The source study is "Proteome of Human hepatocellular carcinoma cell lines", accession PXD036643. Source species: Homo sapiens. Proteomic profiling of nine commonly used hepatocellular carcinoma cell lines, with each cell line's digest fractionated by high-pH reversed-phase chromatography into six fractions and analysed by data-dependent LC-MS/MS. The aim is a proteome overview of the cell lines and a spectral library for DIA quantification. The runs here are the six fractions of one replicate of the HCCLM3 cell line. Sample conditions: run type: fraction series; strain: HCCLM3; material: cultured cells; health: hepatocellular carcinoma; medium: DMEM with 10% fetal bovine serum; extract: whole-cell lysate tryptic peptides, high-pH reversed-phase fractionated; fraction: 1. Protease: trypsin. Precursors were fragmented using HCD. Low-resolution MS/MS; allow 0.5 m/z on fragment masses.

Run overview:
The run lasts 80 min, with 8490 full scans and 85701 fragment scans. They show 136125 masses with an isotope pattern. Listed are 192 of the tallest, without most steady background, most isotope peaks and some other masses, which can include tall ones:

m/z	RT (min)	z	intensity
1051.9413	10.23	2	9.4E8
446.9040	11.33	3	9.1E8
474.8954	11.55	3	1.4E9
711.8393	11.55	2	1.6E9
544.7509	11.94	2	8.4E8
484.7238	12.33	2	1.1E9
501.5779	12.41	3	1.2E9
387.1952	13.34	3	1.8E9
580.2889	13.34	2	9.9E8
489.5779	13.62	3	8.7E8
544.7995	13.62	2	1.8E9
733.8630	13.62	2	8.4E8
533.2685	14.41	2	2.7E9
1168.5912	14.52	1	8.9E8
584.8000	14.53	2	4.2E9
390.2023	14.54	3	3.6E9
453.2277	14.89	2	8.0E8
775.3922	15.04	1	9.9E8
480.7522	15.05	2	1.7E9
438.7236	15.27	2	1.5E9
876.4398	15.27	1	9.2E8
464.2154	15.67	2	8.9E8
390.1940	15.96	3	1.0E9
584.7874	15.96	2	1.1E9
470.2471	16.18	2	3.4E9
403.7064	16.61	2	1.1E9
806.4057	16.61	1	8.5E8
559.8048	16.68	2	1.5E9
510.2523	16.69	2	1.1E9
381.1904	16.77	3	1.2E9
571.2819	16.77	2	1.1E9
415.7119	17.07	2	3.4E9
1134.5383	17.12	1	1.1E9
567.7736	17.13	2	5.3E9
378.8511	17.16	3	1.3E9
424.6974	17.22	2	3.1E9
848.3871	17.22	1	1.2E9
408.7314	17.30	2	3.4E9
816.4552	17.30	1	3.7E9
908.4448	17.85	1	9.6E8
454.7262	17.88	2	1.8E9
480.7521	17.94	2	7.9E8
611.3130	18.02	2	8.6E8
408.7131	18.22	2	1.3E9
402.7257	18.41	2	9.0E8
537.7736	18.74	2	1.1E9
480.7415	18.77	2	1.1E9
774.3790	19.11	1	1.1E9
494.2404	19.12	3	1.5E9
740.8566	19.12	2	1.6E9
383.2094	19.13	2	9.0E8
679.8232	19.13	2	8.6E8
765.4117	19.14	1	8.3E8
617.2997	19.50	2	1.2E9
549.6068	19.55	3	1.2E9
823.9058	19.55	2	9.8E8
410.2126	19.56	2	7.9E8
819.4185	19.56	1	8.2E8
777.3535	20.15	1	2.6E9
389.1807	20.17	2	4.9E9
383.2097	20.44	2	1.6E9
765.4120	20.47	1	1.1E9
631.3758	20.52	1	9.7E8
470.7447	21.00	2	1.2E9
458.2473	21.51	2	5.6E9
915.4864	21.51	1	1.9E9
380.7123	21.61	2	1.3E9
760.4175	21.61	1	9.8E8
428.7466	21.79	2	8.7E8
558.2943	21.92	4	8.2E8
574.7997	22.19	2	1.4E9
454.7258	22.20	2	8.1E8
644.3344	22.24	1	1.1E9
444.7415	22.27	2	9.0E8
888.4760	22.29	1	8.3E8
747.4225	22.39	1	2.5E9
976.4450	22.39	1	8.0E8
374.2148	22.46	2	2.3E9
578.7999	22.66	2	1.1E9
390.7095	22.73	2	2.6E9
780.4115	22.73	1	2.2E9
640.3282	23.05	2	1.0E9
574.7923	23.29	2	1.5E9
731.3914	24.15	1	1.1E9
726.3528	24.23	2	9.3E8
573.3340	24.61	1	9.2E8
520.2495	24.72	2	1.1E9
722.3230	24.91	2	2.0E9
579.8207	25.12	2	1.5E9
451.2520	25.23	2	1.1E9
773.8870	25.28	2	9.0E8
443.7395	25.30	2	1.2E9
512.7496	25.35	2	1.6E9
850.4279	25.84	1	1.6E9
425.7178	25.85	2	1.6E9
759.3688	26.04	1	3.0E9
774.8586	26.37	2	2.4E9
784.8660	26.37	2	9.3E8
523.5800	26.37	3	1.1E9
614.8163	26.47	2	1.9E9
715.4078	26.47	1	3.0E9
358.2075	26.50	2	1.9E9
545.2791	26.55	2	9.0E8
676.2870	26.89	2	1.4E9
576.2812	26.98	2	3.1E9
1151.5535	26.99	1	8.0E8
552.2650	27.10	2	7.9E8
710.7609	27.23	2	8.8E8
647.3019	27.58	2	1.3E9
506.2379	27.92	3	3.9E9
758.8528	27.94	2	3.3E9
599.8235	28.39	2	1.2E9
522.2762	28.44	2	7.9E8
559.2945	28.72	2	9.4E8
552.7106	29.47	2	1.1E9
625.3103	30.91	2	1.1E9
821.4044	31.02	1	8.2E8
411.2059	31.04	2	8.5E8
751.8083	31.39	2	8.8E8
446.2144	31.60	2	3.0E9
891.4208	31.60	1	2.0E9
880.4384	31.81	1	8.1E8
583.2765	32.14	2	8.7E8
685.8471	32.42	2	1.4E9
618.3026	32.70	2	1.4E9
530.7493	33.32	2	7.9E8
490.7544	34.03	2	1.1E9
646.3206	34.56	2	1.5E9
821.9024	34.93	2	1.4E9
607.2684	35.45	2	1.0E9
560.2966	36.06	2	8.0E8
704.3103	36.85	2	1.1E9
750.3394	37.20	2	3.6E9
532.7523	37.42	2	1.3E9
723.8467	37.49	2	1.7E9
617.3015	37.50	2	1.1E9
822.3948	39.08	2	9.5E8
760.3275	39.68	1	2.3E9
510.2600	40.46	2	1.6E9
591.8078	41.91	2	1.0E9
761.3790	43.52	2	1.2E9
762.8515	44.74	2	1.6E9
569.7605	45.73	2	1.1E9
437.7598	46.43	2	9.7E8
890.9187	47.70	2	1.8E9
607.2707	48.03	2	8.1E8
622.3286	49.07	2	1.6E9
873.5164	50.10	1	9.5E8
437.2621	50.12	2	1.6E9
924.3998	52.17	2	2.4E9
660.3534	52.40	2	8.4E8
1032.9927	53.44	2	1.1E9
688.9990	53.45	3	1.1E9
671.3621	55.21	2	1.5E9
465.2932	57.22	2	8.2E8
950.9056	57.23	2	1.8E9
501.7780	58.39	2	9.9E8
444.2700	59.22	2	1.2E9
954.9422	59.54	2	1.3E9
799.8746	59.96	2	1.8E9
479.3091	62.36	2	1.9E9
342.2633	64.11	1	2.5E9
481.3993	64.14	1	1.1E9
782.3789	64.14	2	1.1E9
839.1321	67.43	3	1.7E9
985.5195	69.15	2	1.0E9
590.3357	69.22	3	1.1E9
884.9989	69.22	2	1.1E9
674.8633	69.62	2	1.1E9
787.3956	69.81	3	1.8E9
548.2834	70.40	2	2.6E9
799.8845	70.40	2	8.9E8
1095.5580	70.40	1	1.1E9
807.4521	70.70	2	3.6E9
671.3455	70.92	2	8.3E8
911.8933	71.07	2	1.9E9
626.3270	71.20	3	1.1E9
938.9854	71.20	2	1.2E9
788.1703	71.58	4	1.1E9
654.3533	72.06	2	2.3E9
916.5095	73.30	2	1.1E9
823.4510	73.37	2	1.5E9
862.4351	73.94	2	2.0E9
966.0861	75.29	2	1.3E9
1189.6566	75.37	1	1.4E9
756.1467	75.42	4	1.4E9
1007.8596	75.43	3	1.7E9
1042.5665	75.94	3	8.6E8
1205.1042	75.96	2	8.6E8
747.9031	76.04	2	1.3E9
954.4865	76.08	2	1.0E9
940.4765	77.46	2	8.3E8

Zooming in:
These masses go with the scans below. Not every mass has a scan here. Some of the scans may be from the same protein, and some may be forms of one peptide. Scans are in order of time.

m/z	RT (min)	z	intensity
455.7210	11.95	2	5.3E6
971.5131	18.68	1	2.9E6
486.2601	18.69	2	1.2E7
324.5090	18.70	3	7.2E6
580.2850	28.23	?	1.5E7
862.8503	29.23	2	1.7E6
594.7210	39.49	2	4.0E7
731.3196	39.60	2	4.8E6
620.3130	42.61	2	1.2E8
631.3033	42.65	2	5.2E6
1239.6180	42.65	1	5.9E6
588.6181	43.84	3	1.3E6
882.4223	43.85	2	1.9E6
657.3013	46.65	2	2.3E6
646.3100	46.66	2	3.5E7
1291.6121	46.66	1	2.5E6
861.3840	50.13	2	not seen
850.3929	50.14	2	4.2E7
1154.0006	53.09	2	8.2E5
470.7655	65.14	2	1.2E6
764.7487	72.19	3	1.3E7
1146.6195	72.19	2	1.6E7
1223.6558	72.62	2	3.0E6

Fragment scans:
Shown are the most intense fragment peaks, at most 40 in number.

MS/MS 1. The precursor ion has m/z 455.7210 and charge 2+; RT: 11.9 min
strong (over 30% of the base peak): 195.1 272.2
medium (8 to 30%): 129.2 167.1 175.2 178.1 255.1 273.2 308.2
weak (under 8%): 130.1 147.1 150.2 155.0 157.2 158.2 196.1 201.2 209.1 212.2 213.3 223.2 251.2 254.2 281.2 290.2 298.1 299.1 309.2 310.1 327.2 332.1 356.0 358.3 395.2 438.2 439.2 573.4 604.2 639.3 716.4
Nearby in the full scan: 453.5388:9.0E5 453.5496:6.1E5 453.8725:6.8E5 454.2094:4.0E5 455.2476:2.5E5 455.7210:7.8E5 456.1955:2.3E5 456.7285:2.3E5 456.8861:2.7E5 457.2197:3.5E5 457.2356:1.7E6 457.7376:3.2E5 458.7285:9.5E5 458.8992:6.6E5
Best candidate: GHLSEDPR
Reliability: near certain, 98%
Protein: Sulfhydryl oxidase 2 (QSOX2, Q6ZRP7)
Fragment matches: 157.2 y1-H2O | 158.2 y1-NH3 | 167.1 a2 | 175.2 y1 | 178.1 b2-NH3 | 195.1 b2 | 254.2 y2-H2O | 255.1 y2-NH3 | 272.2 y2 | 290.2 b3-H2O | 308.2 b3 | 395.2 b4 | 639.3 b6 | 716.4 y6

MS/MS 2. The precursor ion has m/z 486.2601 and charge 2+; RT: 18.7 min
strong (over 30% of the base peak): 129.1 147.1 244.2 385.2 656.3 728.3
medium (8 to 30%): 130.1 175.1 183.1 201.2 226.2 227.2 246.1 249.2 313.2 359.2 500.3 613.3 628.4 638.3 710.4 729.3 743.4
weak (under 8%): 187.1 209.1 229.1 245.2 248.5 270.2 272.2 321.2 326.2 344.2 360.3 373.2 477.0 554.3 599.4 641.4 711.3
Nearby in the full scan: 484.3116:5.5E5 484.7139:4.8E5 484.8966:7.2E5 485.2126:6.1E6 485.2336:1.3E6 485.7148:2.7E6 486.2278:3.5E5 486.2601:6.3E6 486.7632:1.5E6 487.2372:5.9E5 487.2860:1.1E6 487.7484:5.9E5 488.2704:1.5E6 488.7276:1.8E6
Best candidate: EVDIRDPK
Reliability: near certain, 98%
Protein: Neuroblast differentiation-associated protein AHNAK (AHNAK, Q09666)
Fragment matches: 129.1 y1-H2O | 147.1 y1 | 201.2 a2 | 226.2 y2-H2O | 229.1 b2 | 244.2 y2 | 249.2 y4-H2O++ | 326.2 b3-H2O | 344.2 b3 | 359.2 y3 | 613.3 b5 | 628.4 y5 | 710.4 b6-H2O | 728.3 b6 | 729.3 b6 iso1 | 743.4 y6

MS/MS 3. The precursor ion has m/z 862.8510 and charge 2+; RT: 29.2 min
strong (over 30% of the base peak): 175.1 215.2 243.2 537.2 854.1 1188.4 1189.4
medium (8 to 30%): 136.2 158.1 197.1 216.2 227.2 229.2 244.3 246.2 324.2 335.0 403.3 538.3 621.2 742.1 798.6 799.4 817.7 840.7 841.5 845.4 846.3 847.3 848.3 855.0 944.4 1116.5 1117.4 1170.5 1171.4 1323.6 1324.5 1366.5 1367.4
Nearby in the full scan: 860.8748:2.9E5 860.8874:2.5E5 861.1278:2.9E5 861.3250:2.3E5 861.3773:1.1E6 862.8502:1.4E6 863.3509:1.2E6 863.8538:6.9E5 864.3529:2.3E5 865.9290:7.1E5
Best candidate: unassigned

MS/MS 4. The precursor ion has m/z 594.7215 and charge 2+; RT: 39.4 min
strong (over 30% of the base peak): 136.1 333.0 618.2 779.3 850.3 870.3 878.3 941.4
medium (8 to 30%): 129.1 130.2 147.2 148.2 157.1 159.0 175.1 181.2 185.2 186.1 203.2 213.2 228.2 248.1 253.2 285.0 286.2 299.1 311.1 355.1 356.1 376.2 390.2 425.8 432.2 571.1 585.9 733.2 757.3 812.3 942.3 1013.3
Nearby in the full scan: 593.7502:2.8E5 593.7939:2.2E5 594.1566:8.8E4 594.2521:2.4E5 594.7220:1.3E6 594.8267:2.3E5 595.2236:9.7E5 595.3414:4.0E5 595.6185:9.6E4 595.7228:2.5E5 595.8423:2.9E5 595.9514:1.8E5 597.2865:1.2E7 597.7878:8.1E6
Best candidate: unidentified

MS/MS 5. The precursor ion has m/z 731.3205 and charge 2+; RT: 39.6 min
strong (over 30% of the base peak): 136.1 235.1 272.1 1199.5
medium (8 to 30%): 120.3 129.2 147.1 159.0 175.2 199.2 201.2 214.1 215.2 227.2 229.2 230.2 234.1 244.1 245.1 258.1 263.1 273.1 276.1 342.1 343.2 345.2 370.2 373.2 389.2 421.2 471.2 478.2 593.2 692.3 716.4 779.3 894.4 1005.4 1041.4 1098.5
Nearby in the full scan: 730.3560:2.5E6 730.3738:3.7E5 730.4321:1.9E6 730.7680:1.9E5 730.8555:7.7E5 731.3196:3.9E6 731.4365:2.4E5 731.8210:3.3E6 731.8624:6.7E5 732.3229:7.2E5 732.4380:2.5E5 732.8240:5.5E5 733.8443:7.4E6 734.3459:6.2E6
Best candidate: YVTGFDSVDDESK
Reliability: near certain, 99%
Protein: AMP deaminase 3 (AMPD3, Q01432)
Fragment matches: 129.2 y1-H2O | 147.1 y1 | 234.1 y2 | 235.1 a2 | 263.1 b2 | 345.2 y3-H2O | 421.2 b4 | 478.2 y4 | 593.2 y5 | 692.3 y6 | 779.3 y7 | 894.4 y8 | 1041.4 y9 | 1098.5 y10 | 1199.5 y11

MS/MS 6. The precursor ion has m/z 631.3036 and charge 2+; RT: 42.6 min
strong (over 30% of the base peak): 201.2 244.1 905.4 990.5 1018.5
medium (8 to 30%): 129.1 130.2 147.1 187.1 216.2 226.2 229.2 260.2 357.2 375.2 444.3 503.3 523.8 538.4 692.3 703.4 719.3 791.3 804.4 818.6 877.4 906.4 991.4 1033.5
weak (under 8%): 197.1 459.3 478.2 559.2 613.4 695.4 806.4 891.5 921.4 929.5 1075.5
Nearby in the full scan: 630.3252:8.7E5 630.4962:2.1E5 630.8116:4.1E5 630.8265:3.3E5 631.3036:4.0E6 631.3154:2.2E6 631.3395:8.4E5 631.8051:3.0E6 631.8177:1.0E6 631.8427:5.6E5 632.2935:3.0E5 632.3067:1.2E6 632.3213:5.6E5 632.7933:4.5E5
Best candidate: GEGPDVDVNLPK plus a sodium ion in place of a proton (+21.982 Da), site not determined
Reliability: very likely, 90%
Protein: Neuroblast differentiation-associated protein AHNAK (AHNAK, Q09666)
Fragment matches: 129.1 y1-H2O | 147.1 y1 | 187.1 b2 | 216.2 a3 | 226.2 y2-H2O or b3-H2O | 244.1 y2 or b3 | 357.2 y3 | 538.4 y10++ | 692.3 b7 | 791.3 b8 | 806.4 y7 | 877.4 a9 | 905.4 b9 | 906.4 b9 iso1 | 921.4 y8 | 990.5 a10 | 1018.5 y9 or b10 | 1075.5 y10

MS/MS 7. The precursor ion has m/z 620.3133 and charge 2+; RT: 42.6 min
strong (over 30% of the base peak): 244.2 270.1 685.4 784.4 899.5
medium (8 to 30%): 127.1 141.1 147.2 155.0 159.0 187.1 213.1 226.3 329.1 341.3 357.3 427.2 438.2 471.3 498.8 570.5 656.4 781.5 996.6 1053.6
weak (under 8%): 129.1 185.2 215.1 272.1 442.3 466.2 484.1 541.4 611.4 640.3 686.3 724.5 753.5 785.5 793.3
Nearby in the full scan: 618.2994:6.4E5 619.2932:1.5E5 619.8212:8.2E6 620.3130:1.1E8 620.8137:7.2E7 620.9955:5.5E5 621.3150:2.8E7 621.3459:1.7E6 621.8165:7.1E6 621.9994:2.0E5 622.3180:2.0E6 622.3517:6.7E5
Against scan 6, the neutral mass is about 21.98 Da lighter. Recurring here: that scan's b2, y1 and y3. Moved by the same mass: that scan's y7 to 784.4, y8 to 899.5, y10 to 1053.6.
Best candidate: GEGPDVDVNLPK
Reliability: near certain, 99%
Protein: Neuroblast differentiation-associated protein AHNAK (AHNAK, Q09666)
Fragment matches: 129.1 y1-H2O | 147.2 y1 | 159.0 a2 | 187.1 b2 | 244.2 b3 or y2 | 341.3 b4 | 357.3 y3 | 438.2 b5-H2O | 471.3 y4 | 498.8 y9++ | 570.5 y5 | 611.4 p-H2O++ | 685.4 y6 | 686.3 y6 iso1 | 784.4 y7 | 785.5 y7 iso1 | 899.5 y8 | 996.6 y9 | 1053.6 y10

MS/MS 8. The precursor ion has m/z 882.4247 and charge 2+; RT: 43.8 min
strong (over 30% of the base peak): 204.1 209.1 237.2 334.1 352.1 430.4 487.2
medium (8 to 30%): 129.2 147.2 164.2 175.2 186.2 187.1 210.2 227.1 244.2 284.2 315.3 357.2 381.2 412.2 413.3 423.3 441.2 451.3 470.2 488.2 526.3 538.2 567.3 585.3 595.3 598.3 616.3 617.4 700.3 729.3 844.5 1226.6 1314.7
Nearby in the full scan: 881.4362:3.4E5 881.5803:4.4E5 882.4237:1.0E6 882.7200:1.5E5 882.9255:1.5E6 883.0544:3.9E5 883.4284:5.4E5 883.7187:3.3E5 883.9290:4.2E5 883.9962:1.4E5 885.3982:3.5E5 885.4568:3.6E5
Best candidate: HVDVSGPDIDIEGPEGK
Reliability: near certain, 99%
Protein: Neuroblast differentiation-associated protein AHNAK (AHNAK, Q09666)
Fragment matches: 147.2 y1 | 186.2 y2-H2O | 187.1 y2-NH3 | 204.1 y2 | 209.1 a2 | 237.2 b2 | 315.3 y3-H2O | 334.1 b3-H2O | 352.1 b3 | 412.2 y4-H2O | 413.3 y4-NH3 | 423.3 a4 | 430.4 y4 | 451.3 b4 | 470.2 y5-NH3 or y9-H2O++ | 487.2 y5 | 488.2 y5 iso1 | 538.2 b5 | 567.3 a6 | 585.3 y11++ | 595.3 b6 | 598.3 y6-H2O | 616.3 y6 | 729.3 y7 | 844.5 y8 | 1226.6 y12

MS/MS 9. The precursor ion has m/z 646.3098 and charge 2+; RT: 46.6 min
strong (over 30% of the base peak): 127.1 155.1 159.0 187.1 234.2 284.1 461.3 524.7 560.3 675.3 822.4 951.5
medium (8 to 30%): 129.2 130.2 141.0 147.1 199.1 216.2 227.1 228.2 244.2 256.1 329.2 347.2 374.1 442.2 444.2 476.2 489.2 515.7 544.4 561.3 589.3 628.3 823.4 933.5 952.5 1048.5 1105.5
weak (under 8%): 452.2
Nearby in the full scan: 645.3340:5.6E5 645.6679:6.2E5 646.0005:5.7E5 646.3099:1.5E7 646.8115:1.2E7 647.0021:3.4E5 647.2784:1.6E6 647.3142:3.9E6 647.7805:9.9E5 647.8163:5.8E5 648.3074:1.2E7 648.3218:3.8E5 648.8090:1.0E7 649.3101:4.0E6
Best candidate: GEGPEFDVNLSK
Reliability: near certain, 99%
Protein: Neuroblast differentiation-associated protein AHNAK (AHNAK, Q09666)
Fragment matches: 147.1 y1 | 159.0 a2 | 187.1 b2 | 216.2 a3 or y2-H2O | 234.2 y2 | 244.2 b3 | 329.2 y3-H2O or y6-H2O++ | 347.2 y3 | 442.2 a5 | 444.2 y4-NH3 | 452.2 b5-H2O | 461.3 y4 | 476.2 y8++ | 524.7 y9++ | 544.4 y10-H2O++ | 560.3 y5 | 561.3 y5 iso1 | 589.3 a6 | 675.3 y6 | 822.4 y7 | 823.4 y7 iso1 | 933.5 y8-H2O | 951.5 y8 | 952.5 y8 iso1 | 1048.5 y9 | 1105.5 y10

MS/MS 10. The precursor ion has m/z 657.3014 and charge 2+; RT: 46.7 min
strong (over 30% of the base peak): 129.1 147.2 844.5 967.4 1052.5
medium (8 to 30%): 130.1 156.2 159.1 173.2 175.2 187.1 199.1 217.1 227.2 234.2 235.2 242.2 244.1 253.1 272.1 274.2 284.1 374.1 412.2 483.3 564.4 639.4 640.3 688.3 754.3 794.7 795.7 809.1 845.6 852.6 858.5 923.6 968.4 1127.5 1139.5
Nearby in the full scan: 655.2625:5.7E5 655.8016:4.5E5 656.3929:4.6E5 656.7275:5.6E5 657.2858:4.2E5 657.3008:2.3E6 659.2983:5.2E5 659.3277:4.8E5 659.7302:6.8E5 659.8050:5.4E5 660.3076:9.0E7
Compared with scan 9, the neutral mass is about 21.98 Da heavier. Recurring here: scan 9's b2, b3, y1 and y2. Shifted by that mass: scan 9's y7 to 844.5, y10 to 1127.5.
Best candidate: GEGPEFDVNLSK, carrying a sodium ion in place of a proton (+21.982 Da) at an undetermined site
Reliability: very likely, 90%
Protein: Neuroblast differentiation-associated protein AHNAK (AHNAK, Q09666)
Fragment matches: 129.1 y1-H2O | 147.2 y1 | 159.1 a2 | 187.1 b2 | 217.1 y2-NH3 | 234.2 y2 | 244.1 b3 | 564.4 y10++ | 754.3 b7 | 844.5 y7 | 845.6 y7 iso1 | 967.4 b9 | 968.4 b9 iso1 | 1052.5 a10 or y9-H2O | 1127.5 y10

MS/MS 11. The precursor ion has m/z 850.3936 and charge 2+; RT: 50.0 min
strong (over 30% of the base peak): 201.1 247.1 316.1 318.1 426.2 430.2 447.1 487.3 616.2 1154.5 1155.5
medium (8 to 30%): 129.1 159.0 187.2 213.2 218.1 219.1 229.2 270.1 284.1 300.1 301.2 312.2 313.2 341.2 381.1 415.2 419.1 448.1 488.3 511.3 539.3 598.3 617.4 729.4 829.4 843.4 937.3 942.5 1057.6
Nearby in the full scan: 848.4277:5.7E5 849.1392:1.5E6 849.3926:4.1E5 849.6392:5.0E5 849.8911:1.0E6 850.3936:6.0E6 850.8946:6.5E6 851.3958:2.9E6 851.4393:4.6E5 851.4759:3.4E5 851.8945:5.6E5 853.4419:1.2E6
Best candidate: MDAEVPDVNIEGPDAK
Reliability: near certain, 99%
Protein: Neuroblast differentiation-associated protein AHNAK (AHNAK, Q09666)
Fragment matches: 129.1 y1-H2O | 201.1 y2-NH3 | 218.1 y2 | 229.2 b2-H2O | 247.1 b2 | 300.1 b3-H2O | 316.1 y3-NH3 | 318.1 b3 | 419.1 a4 | 430.2 y4 | 447.1 b4 | 448.1 b4 iso1 | 487.3 y5 | 488.3 y5 iso1 | 598.3 y6-H2O | 616.2 y6 | 617.4 y6 iso1 | 729.4 y7 | 843.4 y8 | 942.5 y9 | 1057.6 y10 | 1154.5 y11 | 1155.5 y11 iso1

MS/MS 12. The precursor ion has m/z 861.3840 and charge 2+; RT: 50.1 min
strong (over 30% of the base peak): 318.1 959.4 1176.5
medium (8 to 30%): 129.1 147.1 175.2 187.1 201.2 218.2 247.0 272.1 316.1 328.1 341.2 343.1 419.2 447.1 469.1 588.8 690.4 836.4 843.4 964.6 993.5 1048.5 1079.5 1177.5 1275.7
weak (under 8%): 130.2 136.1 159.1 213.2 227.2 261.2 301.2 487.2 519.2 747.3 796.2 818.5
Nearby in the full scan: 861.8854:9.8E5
Best candidate: no reliable match

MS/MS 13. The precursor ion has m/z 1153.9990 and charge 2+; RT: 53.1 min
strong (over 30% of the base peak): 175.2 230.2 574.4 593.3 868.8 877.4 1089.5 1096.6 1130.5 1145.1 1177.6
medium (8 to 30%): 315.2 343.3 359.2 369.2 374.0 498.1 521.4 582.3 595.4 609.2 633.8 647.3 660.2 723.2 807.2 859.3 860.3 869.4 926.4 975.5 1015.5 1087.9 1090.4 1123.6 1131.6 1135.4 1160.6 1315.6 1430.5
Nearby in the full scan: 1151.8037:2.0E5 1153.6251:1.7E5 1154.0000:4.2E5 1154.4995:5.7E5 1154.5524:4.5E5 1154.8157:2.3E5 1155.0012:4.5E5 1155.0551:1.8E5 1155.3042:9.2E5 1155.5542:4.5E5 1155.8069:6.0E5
Best candidate: DNLLDTYSADQGDSSEGGTLAR with a sodium ion in place of a proton (+21.982 Da); the site is not settled
Reliability: very likely, 90%
Protein: Sulfhydryl oxidase 2 (QSOX2, Q6ZRP7)
Fragment matches: 175.2 y1 | 230.2 b2 | 315.2 a3 | 343.3 b3 | 359.2 y3 | 574.4 y6 | 593.3 b5 | 877.4 y9 | 926.4 b8-H2O or y18++ | 975.5 y10-NH3 | 1015.5 b9 | 1096.6 y21++ | 1130.5 b10 | 1131.6 b10 iso1 | 1145.1 p-H2O++ | 1160.6 y12-NH3 | 1177.6 y12 | 1315.6 b12

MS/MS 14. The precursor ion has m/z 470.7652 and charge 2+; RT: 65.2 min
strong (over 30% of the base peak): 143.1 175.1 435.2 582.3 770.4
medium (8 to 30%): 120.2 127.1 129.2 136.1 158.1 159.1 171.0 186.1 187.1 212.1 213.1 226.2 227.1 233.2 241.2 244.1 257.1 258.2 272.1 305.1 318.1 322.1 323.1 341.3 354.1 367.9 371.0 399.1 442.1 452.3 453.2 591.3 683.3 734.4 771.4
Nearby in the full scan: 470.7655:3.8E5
Best candidate: GLSTFLFR
Reliability: near certain, 99%
Protein: AMP deaminase 3 (AMPD3, Q01432)
Fragment matches: 120.2 immonium F | 143.1 a2 | 171.0 b2 | 175.1 y1 | 305.1 y2-NH3 | 322.1 y2 | 435.2 y3 | 582.3 y4 | 591.3 a6 | 683.3 y5 | 770.4 y6 | 771.4 y6 iso1

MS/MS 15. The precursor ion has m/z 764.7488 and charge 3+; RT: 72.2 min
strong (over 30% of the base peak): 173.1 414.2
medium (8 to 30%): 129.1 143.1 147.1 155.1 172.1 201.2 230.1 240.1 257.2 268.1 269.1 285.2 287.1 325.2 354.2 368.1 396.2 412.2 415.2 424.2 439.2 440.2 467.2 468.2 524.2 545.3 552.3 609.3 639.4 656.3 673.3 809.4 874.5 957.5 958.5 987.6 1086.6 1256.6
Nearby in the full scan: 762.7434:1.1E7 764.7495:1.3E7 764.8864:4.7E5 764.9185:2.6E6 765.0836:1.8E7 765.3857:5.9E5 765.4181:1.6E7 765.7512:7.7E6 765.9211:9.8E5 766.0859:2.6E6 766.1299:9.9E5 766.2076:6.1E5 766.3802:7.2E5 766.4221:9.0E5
Best candidate: TVGGGLPGIGVQGLEGNLQMPGIK
Reliability: very likely, 90%
Protein: Neuroblast differentiation-associated protein AHNAK (AHNAK, Q09666)
Fragment matches: 129.1 y1-H2O | 147.1 y1 | 173.1 a2 | 201.2 b2 | 230.1 a3 | 240.1 b3-H2O | 354.2 b5-H2O | 414.2 y4 | 415.2 y4 iso1 | 467.2 b6-H2O | 468.2 b6-H2O iso1 | 545.3 y5 | 639.4 b8 | 656.3 y6-NH3 | 673.3 y6 | 809.4 b10 | 874.5 b19++ | 957.5 y9 | 958.5 y9 iso1 | 1086.6 y10 | 1256.6 y12

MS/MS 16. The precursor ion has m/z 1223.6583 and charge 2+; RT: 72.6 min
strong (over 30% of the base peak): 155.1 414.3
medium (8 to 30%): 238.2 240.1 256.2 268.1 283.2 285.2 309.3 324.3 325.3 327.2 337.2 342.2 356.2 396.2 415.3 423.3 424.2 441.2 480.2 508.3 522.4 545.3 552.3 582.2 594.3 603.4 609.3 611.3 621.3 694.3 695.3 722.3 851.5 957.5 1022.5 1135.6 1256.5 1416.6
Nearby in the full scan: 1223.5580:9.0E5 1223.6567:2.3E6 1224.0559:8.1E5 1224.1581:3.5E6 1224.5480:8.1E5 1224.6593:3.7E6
Compared with scan 15, this peptide measures about 154.08 Da heavier. The peaks in common include that scan's y4, y5, y9 and y12.
Best candidate: GPTVGGGLPGIGVQGLEGNLQMPGIK
Reliability: toss-up, 60%
Protein: Neuroblast differentiation-associated protein AHNAK (AHNAK, Q09666), if the peptide is right
Fragment matches: 155.1 b2 | 238.2 b3-H2O | 256.2 b3 | 327.2 a4 | 337.2 b4-H2O | 396.2 y4-H2O | 414.3 y4 | 415.3 y4 iso1 | 441.2 a6 | 508.3 b7-H2O | 545.3 y5 | 611.3 a8 | 621.3 b8-H2O | 957.5 y9 | 1256.5 y12

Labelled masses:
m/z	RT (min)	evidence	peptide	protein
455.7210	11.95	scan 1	GHLSEDPR	QSOX2
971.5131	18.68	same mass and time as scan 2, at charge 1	EVDIRDPK	AHNAK
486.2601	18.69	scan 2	EVDIRDPK	AHNAK
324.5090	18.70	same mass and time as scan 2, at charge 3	EVDIRDPK	AHNAK
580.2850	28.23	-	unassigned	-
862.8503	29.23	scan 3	unassigned	-
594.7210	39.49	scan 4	unassigned	-
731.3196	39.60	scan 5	YVTGFDSVDDESK	AMPD3
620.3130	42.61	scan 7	GEGPDVDVNLPK	AHNAK
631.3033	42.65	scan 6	GEGPDVDVNLPK plus a sodium ion in place of a proton (+21.982 Da), site not determined	AHNAK
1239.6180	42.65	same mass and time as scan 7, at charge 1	GEGPDVDVNLPK	AHNAK
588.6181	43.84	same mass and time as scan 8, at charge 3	HVDVSGPDIDIEGPEGK	AHNAK
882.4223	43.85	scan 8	HVDVSGPDIDIEGPEGK	AHNAK
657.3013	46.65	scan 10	GEGPEFDVNLSK plus a sodium ion in place of a proton (+21.982 Da), site not determined	AHNAK
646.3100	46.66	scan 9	GEGPEFDVNLSK	AHNAK
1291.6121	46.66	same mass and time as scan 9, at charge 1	GEGPEFDVNLSK	AHNAK
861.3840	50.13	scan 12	unassigned	-
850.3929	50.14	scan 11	MDAEVPDVNIEGPDAK	AHNAK
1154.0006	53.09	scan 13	DNLLDTYSADQGDSSEGGTLAR with a sodium ion in place of a proton (+21.982 Da); the site is not settled	QSOX2
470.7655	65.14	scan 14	GLSTFLFR	AMPD3
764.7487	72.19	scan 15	TVGGGLPGIGVQGLEGNLQMPGIK	AHNAK
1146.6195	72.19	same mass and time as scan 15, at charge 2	TVGGGLPGIGVQGLEGNLQMPGIK	AHNAK
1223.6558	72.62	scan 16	GPTVGGGLPGIGVQGLEGNLQMPGIK (uncertain)	AHNAK, if the peptide is right

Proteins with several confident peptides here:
- Scans 1 and 13: 2 peptides of Sulfhydryl oxidase 2 (QSOX2, Q6ZRP7). These scans cover residues 517-524 and 565-586 of its 698 residues.
- Scans 2, 6, 7, 8, 9, 10, 11 and 15: 6 peptides of Neuroblast differentiation-associated protein AHNAK (AHNAK, Q09666). These scans cover residues 1013-1024, 1418-1433, 2419-2435, 2781-2792, 4626-4633 and 5475-5498 of its 5890 residues. Scan 16 may belong here too.
- Scans 5 and 14: 2 peptides of AMP deaminase 3 (AMPD3, Q01432). These scans cover residues 519-531 and 577-584 of its 767 residues.